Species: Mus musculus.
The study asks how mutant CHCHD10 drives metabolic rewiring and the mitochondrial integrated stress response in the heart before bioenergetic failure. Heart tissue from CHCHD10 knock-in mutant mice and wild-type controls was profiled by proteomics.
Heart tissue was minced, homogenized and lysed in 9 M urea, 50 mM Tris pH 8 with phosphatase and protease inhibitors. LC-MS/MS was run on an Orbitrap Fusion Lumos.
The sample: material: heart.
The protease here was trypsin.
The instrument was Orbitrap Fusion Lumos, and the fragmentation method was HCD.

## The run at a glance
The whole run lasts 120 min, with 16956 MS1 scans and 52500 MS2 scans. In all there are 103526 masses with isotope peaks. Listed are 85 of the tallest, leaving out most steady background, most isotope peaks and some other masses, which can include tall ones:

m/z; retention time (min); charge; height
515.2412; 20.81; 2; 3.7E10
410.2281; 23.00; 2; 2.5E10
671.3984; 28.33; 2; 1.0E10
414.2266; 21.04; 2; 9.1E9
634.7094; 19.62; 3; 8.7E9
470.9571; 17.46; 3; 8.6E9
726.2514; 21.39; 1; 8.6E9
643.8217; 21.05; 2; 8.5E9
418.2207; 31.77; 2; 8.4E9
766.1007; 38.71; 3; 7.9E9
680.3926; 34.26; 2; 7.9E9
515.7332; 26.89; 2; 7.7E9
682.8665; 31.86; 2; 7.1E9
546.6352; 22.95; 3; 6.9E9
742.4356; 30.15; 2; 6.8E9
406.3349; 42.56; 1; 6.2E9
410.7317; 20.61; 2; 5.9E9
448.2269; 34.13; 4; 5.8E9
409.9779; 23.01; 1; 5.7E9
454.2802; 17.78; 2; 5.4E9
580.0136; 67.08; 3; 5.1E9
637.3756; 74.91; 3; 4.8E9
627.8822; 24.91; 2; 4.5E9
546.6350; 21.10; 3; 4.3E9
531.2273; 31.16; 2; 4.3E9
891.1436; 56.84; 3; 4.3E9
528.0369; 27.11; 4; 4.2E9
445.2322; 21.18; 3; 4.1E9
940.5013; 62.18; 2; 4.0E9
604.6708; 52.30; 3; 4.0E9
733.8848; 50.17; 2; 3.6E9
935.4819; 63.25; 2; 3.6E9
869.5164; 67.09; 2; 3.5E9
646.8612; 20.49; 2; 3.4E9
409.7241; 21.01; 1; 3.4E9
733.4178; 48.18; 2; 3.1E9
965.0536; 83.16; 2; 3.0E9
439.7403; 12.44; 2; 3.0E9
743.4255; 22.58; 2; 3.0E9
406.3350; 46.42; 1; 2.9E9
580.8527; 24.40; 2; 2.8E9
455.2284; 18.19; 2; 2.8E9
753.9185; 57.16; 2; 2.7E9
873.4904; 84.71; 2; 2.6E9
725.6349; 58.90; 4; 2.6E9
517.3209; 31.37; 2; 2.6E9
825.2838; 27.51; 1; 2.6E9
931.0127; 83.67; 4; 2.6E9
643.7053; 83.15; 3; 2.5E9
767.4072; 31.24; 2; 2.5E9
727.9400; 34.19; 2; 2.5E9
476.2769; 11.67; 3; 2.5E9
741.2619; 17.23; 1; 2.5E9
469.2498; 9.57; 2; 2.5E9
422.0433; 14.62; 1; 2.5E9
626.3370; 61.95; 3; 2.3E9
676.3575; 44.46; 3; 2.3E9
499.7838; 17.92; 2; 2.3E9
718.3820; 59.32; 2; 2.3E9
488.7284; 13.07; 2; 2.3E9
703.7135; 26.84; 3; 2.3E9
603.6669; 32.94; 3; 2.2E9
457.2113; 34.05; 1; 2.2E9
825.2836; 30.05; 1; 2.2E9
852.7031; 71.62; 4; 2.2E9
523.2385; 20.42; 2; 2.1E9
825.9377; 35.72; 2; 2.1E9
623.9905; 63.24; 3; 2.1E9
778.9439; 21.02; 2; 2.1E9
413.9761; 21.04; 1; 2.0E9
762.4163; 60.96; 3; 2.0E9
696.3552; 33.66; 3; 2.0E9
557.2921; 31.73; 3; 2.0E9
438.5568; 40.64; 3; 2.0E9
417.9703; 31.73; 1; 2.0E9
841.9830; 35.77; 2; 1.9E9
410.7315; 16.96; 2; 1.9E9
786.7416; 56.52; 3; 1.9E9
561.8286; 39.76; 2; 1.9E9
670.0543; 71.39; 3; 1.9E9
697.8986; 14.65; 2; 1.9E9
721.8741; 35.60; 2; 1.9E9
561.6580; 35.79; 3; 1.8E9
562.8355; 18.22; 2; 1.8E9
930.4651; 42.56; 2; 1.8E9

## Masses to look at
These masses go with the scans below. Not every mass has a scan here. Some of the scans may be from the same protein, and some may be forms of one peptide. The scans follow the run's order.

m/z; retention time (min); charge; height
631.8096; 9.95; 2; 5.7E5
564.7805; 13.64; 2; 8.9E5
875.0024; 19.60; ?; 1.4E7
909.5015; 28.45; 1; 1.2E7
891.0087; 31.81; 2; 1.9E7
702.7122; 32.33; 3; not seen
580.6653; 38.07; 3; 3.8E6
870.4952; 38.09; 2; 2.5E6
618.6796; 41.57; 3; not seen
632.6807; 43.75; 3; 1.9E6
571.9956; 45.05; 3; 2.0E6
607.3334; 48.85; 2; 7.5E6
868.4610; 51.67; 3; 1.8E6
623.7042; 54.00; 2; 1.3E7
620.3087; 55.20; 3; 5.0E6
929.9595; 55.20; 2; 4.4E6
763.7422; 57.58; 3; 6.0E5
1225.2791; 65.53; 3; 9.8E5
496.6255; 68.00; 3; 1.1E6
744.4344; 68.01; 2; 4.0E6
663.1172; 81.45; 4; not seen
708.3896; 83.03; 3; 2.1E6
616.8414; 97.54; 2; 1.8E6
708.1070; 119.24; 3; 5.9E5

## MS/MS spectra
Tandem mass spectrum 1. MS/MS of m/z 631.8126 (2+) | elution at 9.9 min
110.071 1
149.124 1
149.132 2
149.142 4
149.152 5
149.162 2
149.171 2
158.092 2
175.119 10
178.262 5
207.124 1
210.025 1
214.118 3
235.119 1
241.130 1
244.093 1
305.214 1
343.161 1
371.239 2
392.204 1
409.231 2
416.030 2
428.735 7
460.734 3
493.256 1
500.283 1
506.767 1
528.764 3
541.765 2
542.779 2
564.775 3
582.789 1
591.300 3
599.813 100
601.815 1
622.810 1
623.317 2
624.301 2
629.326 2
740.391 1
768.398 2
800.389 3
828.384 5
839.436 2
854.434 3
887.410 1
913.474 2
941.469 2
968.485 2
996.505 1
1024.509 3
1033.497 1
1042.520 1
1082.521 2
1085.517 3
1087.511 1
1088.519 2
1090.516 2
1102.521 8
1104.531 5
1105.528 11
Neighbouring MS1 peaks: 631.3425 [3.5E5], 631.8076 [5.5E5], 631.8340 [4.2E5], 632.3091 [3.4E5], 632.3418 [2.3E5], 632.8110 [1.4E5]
What it could be:
1. VNEAREELM(ox)R (prob. 70%)
Peak labels: 175.119: y1, 460.734: y7^2, 214.118: b2, 343.161: b3, 828.384: b7, 941.469: b8, 158.092: y1-NH3, 371.239: y3-CH4SO, 500.283: y4-CH4SO, 629.326: y5-CH4SO, 428.735: y7-CH4SO^2, 1024.509: b9-CH4SO, 800.389: a7, 913.474: a8, 599.813: prec-CH4SO^2, 622.810: prec-H2O^2, 623.317: prec-H2O^2 isotope

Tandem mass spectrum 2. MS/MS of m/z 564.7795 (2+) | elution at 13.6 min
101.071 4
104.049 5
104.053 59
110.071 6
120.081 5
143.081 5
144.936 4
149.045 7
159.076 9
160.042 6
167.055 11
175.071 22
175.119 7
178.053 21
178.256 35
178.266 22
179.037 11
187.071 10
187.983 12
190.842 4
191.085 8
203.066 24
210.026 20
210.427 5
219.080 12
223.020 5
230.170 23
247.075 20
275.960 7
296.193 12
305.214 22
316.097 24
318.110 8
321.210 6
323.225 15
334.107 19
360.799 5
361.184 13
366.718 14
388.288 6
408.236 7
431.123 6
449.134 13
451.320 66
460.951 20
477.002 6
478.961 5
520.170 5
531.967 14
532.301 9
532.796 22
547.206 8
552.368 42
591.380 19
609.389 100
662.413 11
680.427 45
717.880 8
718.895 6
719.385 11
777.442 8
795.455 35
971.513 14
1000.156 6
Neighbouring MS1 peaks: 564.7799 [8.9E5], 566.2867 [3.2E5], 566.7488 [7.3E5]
What it could be:
1. DSMDAGTK(tmtpro) (prob. 99%)
Peak labels: 451.320: y1, 552.368: y2, 609.389: y3, 680.427: y4, 795.455: y5, 203.066: b2, 334.107: b3, 449.134: b4, 520.170: b5, 591.380: y3-H2O, 662.413: y4-H2O, 777.442: y5-H2O, 316.097: b3-H2O, 431.123: b4-H2O, 175.071: a2, 159.076: int(GT), 187.071: int(DA), 191.085: int(SM-CO), 219.080: int(SM), 247.075: int(MD), 318.110: int(MDA), 104.053: immonium M, 305.214: whole tag

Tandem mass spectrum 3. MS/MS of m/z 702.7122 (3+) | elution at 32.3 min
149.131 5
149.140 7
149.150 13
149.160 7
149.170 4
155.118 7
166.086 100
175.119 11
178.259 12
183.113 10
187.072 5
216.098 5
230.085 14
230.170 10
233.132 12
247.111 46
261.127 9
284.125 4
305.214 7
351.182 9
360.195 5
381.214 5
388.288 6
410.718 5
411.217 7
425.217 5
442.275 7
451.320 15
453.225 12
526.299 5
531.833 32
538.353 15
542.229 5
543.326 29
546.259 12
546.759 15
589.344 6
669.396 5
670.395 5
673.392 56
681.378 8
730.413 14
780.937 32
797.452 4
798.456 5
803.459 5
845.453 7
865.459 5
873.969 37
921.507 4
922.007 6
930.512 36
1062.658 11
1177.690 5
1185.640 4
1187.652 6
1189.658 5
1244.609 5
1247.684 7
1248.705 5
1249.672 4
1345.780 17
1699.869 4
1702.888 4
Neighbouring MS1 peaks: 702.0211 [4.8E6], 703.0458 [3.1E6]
What it could be:
1. VM(ox)LGETNPADSK(tmtpro)PGTIR (prob. 99%)
Peak labels: 175.119: y1, 543.326: y5, 1062.658: y7, 531.833: y7^2, 1177.690: y8, 589.344: y8^2, 1345.780: y10, 673.392: y10^2, 730.413: y11^2, 780.937: y12^2, 845.453: y13^2, 873.969: y14^2, 930.512: y15^2, 247.111: b2, 360.195: b3, 546.259: b5, 526.299: y5-NH3, 865.459: y14-NH3^2, 921.507: y15-H2O^2, 183.113: b2-CH4SO, 1699.869: b14-H2O, 681.378: prec-CH4SO^3, 187.072: int(GE), 216.098: int(TN), 233.132: int(M(ox)L-CO), 261.127: int(M(ox)L), 284.125: int(PAD), 803.459: int(PADSK(tmtpro)), 305.214: whole tag, 922.007: y15-H2O^2 isotope

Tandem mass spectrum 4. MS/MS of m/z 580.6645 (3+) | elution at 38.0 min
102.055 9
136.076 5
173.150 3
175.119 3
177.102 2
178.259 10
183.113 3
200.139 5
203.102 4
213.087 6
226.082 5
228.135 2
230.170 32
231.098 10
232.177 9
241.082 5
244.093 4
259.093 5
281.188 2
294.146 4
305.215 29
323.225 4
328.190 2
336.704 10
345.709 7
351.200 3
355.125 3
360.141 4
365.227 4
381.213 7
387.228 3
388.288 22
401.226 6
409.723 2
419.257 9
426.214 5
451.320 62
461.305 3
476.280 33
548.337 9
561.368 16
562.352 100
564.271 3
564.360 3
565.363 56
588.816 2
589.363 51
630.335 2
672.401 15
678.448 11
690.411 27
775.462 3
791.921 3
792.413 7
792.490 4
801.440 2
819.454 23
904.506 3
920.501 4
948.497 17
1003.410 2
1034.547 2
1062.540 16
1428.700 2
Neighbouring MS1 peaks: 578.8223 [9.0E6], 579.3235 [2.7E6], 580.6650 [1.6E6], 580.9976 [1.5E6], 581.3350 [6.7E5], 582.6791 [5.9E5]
What it could be:
1. (tmtpro)-NGITEENLNK(tmtpro) (prob. 99%)
Peak labels: 451.320: y1, 565.363: y2, 678.448: y3, 792.490: y4, 419.257: b1, 476.280: b2, 589.363: b3, 690.411: b4, 819.454: b5, 948.497: b6, 1062.540: b7, 548.337: y2-NH3, 775.462: y4-NH3, 904.506: y5-NH3, 672.401: b4-H2O, 801.440: b5-H2O, 561.368: a3, 920.501: a6, 1034.547: a7, 200.139: int(NL-CO), 203.102: int(TE-CO), 213.087: int(TE-H2O), 226.082: int(EN-H2O), 228.135: int(NL), 231.098: int(TE), 241.082: int(EE-H2O), 244.093: int(EN), 259.093: int(EE), 360.141: int(TEE), 102.055: immonium E, 305.215: whole tag

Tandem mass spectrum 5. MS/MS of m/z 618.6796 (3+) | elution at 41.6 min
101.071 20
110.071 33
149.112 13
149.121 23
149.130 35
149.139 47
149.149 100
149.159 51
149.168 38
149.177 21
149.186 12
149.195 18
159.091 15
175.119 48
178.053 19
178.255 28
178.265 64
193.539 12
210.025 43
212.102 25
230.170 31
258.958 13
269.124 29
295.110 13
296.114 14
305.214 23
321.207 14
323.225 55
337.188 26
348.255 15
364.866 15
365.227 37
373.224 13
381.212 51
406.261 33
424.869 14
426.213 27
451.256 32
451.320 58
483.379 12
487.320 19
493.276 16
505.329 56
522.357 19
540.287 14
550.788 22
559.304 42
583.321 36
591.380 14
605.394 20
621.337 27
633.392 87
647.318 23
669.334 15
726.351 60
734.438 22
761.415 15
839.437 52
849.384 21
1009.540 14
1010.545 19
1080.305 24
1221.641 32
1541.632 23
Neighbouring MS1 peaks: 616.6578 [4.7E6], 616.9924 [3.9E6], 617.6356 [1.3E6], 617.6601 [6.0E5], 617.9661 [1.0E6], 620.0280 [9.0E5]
What it could be:
1. (tmtpro)-TVQPNGLLGEEHVR isolated at M+1 (prob. 99%)
Peak labels: 175.119: y1, 540.287: y4, 669.334: y5, 726.351: y6, 839.437: y7, 1009.540: y9, 406.261: b1, 505.329: b2, 633.392: b3, 487.320: b2-H2O, 605.394: a3, 269.124: int(PNG), 101.071: immonium Q, 110.071: immonium H, 305.214: whole tag, 1010.545: y9 isotope

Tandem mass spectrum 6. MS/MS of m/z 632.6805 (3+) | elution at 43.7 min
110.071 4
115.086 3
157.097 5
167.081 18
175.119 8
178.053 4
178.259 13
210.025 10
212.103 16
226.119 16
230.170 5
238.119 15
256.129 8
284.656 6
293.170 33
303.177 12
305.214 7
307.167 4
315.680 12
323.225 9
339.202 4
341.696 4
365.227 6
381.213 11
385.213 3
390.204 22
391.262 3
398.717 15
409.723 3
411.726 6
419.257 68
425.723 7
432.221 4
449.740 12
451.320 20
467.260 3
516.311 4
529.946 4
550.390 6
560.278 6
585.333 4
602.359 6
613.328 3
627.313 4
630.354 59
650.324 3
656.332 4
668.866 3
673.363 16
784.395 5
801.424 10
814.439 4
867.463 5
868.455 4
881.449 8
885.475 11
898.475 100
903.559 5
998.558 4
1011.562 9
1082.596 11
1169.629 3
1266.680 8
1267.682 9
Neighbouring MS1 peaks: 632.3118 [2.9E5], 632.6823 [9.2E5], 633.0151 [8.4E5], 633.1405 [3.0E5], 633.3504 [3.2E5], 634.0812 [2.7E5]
What it could be:
1. (tmtpro)-NPNPSALPQLQEQR (prob. 99%)
Peak labels: 175.119: y1, 303.177: y2, 432.221: y3, 560.278: y4, 673.363: y5, 801.424: y6, 898.475: y7, 449.740: y7^2, 1011.562: y8, 1082.596: y9, 1169.629: y10, 1266.680: y11, 419.257: b1, 516.311: b2, 630.354: b3, 814.439: b5, 885.475: b6, 998.558: b7, 656.332: y5-NH3, 784.395: y6-NH3, 881.449: y7-NH3, 613.328: b3-NH3, 867.463: b6-H2O, 868.455: b6-NH3, 391.262: a1, 602.359: a3, 212.103: int(PN), 226.119: int(PQ), 238.119: int(PSA-H2O), 256.129: int(PSA), 339.202: int(LPQ), 467.260: int(PQLQ), 305.214: whole tag, 1267.682: y11 isotope

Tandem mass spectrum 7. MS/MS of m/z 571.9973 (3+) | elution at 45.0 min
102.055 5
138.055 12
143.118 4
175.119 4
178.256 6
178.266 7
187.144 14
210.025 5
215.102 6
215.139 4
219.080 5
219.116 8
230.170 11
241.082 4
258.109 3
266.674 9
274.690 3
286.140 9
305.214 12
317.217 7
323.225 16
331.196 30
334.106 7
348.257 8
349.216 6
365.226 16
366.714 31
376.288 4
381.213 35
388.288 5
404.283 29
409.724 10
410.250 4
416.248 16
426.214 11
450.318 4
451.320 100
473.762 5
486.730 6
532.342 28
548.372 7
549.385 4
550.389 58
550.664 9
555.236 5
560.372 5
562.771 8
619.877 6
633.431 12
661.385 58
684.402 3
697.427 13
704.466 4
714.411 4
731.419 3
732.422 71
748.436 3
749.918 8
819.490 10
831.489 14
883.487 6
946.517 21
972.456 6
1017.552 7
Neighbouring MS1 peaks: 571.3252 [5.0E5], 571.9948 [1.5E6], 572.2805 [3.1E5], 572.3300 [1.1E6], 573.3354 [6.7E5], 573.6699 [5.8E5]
What it could be:
1. (tmtpro)-VQEAVDAM(ox)VK(tmtpro) (prob. 99%)
Peak labels: 451.320: y1, 550.389: y2, 697.427: y3, 349.216: y3^2, 883.487: y5, 404.283: b1, 532.342: b2, 661.385: b3, 732.422: b4, 831.489: b5, 946.517: b6, 1017.552: b7, 317.217: y3-CH4SO^2, 704.466: y4-CH4SO, 819.490: y5-CH4SO, 714.411: b4-H2O, 376.288: a1, 550.664: prec-CH4SO^3, 215.102: int(VD), 219.080: int(AM(ox)), 258.109: int(QE), 286.140: int(AVD), 334.106: int(DAM(ox)), 102.055: immonium E, 305.214: whole tag

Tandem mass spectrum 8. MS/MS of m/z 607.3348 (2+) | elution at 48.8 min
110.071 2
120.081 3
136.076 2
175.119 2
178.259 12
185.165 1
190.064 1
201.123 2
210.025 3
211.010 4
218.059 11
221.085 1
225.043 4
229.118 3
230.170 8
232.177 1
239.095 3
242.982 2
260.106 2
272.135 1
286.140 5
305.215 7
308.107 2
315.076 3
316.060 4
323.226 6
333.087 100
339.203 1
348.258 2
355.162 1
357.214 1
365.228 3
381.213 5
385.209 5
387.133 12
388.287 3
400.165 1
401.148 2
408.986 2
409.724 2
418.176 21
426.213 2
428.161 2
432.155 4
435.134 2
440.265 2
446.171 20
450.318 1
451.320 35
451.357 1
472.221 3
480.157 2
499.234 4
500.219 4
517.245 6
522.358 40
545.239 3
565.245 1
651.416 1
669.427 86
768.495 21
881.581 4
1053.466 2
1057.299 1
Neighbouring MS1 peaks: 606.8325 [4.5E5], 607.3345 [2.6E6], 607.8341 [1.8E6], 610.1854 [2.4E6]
What it could be:
1. C(cam)GDLVFAK(tmtpro) (prob. 99%)
Peak labels: 451.320: y1, 522.358: y2, 669.427: y3, 768.495: y4, 881.581: y5, 218.059: b2, 333.087: b3, 446.171: b4, 545.239: b5, 651.416: y3-H2O, 315.076: b3-H2O, 428.161: b4-H2O, 190.064: a2, 418.176: a4, 517.245: a5, 201.123: int(DL-CO), 229.118: int(DL), 286.140: int(GDL), 385.209: int(GDLV), 120.081: immonium F, 305.215: whole tag

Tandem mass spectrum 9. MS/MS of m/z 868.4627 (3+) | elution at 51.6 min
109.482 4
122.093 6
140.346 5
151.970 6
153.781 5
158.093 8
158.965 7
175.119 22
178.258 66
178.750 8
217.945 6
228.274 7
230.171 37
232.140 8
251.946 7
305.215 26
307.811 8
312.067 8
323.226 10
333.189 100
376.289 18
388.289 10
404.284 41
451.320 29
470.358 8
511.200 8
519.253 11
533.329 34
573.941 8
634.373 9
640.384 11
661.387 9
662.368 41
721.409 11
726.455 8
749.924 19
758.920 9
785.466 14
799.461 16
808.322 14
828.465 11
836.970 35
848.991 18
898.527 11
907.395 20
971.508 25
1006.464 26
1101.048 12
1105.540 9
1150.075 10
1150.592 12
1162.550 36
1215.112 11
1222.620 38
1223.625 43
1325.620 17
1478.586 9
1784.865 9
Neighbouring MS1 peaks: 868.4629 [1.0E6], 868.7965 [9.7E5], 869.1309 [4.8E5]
What it could be:
1. (tmtpro)-VEEPSK(tmtpro)YGVVVC(cam)EADTGR (prob. 99%)
Peak labels: 175.119: y1, 232.140: y2, 333.189: y3, 519.253: y5, 808.322: y7, 907.395: y8, 1006.464: y9, 1105.540: y10, 1162.550: y11, 1325.620: y12, 971.508: y15^2, 404.284: b1, 533.329: b2, 662.368: b3, 721.409: b7^2, 749.924: b8^2, 799.461: b9^2, 848.991: b10^2, 898.527: b11^2, 158.093: y1-NH3, 376.289: a1, 634.373: a3, 305.215: whole tag

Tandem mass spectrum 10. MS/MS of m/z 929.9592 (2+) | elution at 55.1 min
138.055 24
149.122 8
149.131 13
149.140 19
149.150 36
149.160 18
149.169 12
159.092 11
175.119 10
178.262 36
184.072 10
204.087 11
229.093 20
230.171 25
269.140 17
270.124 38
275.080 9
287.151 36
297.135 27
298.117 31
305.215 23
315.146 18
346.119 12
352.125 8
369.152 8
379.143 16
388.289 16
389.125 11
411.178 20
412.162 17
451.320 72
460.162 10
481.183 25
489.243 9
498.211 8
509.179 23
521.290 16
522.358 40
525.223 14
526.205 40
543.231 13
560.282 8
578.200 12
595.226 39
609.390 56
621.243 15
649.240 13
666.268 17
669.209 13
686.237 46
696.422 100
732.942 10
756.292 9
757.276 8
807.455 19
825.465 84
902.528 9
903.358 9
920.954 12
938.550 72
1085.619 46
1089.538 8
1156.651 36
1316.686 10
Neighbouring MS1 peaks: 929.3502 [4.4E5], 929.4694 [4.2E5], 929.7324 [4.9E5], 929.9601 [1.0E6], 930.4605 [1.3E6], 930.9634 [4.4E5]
What it could be:
1. QWNNC(cam)AFLESSAK(tmtpro) (prob. 99%)
Peak labels: 451.320: y1, 522.358: y2, 609.390: y3, 696.422: y4, 825.465: y5, 938.550: y6, 1085.619: y7, 1156.651: y8, 1316.686: y9, 315.146: b2, 543.231: b4, 807.455: y5-H2O, 297.135: b2-H2O, 298.117: b2-NH3, 411.178: b3-H2O, 412.162: b3-NH3, 525.223: b4-H2O, 526.205: b4-NH3, 686.237: b5-NH3, 756.292: b6-H2O, 757.276: b6-NH3, 903.358: b7-H2O, 287.151: a2, 920.954: prec-H2O^2, 229.093: int(NN), 275.080: int(NC(cam)), 346.119: int(NC(cam)A), 379.143: int(C(cam)AF), 389.125: int(NNC(cam)), 460.162: int(NNC(cam)A), 159.092: immonium W, 305.215: whole tag

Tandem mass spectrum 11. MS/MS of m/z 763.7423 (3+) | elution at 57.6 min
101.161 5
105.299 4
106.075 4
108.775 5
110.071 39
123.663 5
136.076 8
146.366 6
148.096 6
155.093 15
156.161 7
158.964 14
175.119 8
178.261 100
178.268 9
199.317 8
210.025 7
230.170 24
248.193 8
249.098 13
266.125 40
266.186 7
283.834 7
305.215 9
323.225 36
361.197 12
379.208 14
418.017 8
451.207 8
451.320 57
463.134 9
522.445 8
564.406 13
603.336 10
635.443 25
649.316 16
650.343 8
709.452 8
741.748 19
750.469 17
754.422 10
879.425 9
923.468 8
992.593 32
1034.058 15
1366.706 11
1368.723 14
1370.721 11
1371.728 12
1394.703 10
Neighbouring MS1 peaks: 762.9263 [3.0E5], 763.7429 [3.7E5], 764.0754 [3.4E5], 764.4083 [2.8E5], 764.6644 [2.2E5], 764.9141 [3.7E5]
What it could be: no reliable match

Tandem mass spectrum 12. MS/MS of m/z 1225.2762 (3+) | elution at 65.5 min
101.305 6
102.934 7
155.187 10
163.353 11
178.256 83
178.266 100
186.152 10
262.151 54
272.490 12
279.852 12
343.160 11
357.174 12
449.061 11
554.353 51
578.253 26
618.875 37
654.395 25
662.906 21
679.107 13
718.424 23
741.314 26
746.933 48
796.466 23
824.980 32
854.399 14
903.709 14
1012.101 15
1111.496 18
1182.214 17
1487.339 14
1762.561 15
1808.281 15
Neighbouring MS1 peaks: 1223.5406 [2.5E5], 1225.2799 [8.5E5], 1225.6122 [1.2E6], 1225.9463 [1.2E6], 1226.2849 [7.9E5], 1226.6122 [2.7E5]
What it could be:
1. (tmtpro)-K(tmtpro)AALDEAQGVGLDSTGYYDQEIYGGSDSR (prob. 90%)
Peak labels: 262.151: y2, 578.253: y6, 741.314: y7, 854.399: y8, 1111.496: y10, 554.353: b5^2, 618.875: b6^2, 654.395: b7^2, 718.424: b8^2, 746.933: b9^2, 796.466: b10^2, 824.980: b11^2

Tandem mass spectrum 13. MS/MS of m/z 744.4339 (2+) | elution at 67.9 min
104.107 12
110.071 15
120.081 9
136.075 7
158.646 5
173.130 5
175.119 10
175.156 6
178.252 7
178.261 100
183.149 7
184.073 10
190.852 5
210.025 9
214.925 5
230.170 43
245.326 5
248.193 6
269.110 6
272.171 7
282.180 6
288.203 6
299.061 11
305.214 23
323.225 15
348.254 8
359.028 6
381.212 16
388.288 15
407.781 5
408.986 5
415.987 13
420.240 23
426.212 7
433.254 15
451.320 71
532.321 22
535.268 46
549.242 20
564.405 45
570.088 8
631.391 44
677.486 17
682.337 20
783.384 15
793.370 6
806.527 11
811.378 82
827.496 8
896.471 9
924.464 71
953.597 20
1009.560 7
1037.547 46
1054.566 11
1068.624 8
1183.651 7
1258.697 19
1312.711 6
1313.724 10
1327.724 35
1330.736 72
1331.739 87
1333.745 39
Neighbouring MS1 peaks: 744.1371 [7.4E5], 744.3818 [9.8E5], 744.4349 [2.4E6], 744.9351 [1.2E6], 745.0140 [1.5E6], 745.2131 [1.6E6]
What it could be:
1. (tmtpro)-DDFEILK(tmtpro) (prob. 99%)
Peak labels: 451.320: y1, 564.405: y2, 677.486: y3, 806.527: y4, 953.597: y5, 1068.624: y6, 420.240: b1, 535.268: b2, 682.337: b3, 811.378: b4, 924.464: b5, 1037.547: b6, 793.370: b4-H2O, 783.384: a4, 896.471: a5, 120.081: immonium F, 305.214: whole tag

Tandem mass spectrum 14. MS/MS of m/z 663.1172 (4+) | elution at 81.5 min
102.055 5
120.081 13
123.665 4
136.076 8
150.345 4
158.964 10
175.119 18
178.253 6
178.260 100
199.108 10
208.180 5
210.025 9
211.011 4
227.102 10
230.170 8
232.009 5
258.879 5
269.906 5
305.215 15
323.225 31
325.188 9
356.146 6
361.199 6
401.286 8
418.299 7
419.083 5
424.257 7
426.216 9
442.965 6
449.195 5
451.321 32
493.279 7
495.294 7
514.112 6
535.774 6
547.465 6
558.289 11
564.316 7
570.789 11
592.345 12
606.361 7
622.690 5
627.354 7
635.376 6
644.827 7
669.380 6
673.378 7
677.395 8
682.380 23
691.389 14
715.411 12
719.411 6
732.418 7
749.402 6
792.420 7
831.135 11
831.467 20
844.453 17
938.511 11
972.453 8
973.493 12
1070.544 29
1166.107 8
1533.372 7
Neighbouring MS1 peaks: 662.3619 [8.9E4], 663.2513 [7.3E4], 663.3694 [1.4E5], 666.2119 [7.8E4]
What it could be:
1. (tmtpro)-EHLSLPLADTVVPEEAQDLIR (prob. 90%)
Peak labels: 175.119: y1, 401.286: y3, 715.411: y6, 844.453: y7, 973.493: y8, 1070.544: y9, 535.774: y9^2, 691.389: b10^2, 627.354: y5-NH3, 682.380: b10-H2O^2, 356.146: int(PEE), 102.055: immonium E, 305.215: whole tag

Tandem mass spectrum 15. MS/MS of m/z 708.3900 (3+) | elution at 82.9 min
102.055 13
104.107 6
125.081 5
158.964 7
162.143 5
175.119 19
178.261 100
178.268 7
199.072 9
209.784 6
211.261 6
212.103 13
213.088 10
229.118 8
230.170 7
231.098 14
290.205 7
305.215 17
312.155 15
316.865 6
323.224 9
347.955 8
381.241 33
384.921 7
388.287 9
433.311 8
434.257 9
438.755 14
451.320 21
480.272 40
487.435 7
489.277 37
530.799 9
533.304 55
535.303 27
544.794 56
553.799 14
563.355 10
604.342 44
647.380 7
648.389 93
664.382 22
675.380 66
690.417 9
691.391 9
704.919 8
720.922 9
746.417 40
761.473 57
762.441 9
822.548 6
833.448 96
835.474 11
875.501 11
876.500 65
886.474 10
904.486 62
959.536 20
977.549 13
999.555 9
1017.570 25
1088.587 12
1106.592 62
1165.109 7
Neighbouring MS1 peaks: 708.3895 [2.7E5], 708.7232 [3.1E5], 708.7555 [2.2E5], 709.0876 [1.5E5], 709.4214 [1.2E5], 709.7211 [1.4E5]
What it could be:
1. (tmtpro)-ETLLDTELASAAAGTSLR (prob. 99%)
Peak labels: 175.119: y1, 533.304: y5, 604.342: y6, 675.380: y7, 746.417: y8, 833.448: y9, 904.486: y10, 1017.570: y11, 434.257: b1, 535.303: b2, 648.389: b3, 761.473: b4, 876.500: b5, 977.549: b6, 1106.592: b7, 886.474: y10-H2O, 999.555: y11-H2O, 959.536: b6-H2O, 1088.587: b7-H2O, 213.088: int(TE-H2O), 229.118: int(LD), 231.098: int(TE), 102.055: immonium E, 305.215: whole tag

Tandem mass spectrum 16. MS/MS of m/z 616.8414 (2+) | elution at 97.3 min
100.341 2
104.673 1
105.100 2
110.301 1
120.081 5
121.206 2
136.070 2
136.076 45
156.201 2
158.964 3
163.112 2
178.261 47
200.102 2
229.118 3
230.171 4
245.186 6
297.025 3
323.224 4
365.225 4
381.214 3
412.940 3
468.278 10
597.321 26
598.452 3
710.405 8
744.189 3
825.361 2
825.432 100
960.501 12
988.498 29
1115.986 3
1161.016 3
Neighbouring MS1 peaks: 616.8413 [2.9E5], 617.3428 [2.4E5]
What it could be:
1. (tmtpro)-YELDYIL (prob. 95%)
Peak labels: 245.186: y2, 468.278: b1, 597.321: b2, 710.405: b3, 825.432: b4, 988.498: b5, 960.501: a5, 229.118: int(LD), 136.076: immonium Y

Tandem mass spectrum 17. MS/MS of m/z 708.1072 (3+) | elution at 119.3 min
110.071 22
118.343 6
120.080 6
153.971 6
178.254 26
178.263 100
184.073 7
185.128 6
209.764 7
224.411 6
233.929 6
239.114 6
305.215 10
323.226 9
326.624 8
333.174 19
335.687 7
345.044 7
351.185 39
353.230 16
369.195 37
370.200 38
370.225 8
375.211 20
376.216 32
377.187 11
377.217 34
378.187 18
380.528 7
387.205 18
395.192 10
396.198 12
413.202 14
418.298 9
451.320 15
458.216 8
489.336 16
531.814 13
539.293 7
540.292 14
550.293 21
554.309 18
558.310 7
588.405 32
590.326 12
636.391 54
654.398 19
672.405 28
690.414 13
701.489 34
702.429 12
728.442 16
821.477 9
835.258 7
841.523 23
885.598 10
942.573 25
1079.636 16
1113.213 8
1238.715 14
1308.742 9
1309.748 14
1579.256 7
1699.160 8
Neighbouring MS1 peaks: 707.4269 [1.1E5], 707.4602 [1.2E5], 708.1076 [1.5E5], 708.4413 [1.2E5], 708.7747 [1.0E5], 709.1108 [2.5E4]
What it could be:
1. (tmtpro)-LAVLLAGTHTLLQQALR (prob. 99%)
Peak labels: 728.442: y6, 841.523: y7, 942.573: y8, 1079.636: y9, 1308.742: y12, 418.298: b1, 489.336: b2, 588.405: b3, 701.489: b4, 702.429: prec-NH3^3, 110.071: immonium H, 305.215: whole tag, 1309.748: y12 isotope

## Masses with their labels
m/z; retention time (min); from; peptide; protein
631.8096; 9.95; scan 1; VNEAREELM(ox)R (uncertain); Arf1 (or a close relative), if the peptide is right
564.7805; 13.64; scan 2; DSMDAGTK(tmtpro); Fam136a
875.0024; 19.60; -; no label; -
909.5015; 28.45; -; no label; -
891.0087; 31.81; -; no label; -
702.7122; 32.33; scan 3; VM(ox)LGETNPADSK(tmtpro)PGTIR; Nme2 (or a close relative)
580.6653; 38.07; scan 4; (tmtpro)-NGITEENLNK(tmtpro); Stxbp1
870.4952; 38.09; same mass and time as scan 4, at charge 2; (tmtpro)-NGITEENLNK(tmtpro); Stxbp1
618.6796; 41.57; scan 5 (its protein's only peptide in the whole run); (tmtpro)-TVQPNGLLGEEHVR isolated at M+1; Fkbp15 (rests on one peptide)
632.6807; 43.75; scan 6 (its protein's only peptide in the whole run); (tmtpro)-NPNPSALPQLQEQR; Serpinf2 (rests on one peptide)
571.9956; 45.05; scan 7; (tmtpro)-VQEAVDAM(ox)VK(tmtpro); Fam136a
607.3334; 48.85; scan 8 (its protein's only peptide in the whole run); C(cam)GDLVFAK(tmtpro); Hdgf (rests on one peptide)
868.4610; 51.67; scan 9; (tmtpro)-VEEPSK(tmtpro)YGVVVC(cam)EADTGR; Gmppb
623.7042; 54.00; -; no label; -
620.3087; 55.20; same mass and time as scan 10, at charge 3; QWNNC(cam)AFLESSAK(tmtpro); Rap1b
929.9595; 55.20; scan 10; QWNNC(cam)AFLESSAK(tmtpro); Rap1b
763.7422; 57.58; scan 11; no label; -
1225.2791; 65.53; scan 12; (tmtpro)-K(tmtpro)AALDEAQGVGLDSTGYYDQEIYGGSDSR; Sf3b1
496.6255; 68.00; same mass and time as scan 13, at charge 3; (tmtpro)-DDFEILK(tmtpro); Dmpk (or a close relative)
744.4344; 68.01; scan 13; (tmtpro)-DDFEILK(tmtpro); Dmpk (or a close relative)
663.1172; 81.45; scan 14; (tmtpro)-EHLSLPLADTVVPEEAQDLIR; Dmpk
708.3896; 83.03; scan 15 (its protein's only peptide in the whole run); (tmtpro)-ETLLDTELASAAAGTSLR; Fkbp15 (rests on one peptide)
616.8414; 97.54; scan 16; (tmtpro)-YELDYIL; a variant or close relative of Sf3b1
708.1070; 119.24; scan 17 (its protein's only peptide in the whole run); (tmtpro)-LAVLLAGTHTLLQQALR; Commd5 (rests on one peptide)

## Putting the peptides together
- Scans 2 and 7: 2 peptides of Protein FAM136A (Fam136a, Q9CR98). These scans cover residues 9-18 and 92-99 of its 138 residues.
- Scans 5 and 15: 2 peptides of FK506-binding protein 15 (Fkbp15, Q6P9Q6). These scans cover residues 1062-1075 and 1131-1148 of its 1216 residues.
- Scans 12 and 16: 2 peptides of Splicing factor 3B subunit 1 (Sf3b1, Q99NB9) or of its close relatives.
- Scans 13 and 14: 2 peptides of Myotonin-protein kinase (Dmpk, P54265). These scans cover residues 69-75 and 295-315 of its 631 residues. 1 of the peptides could also come from a close relative.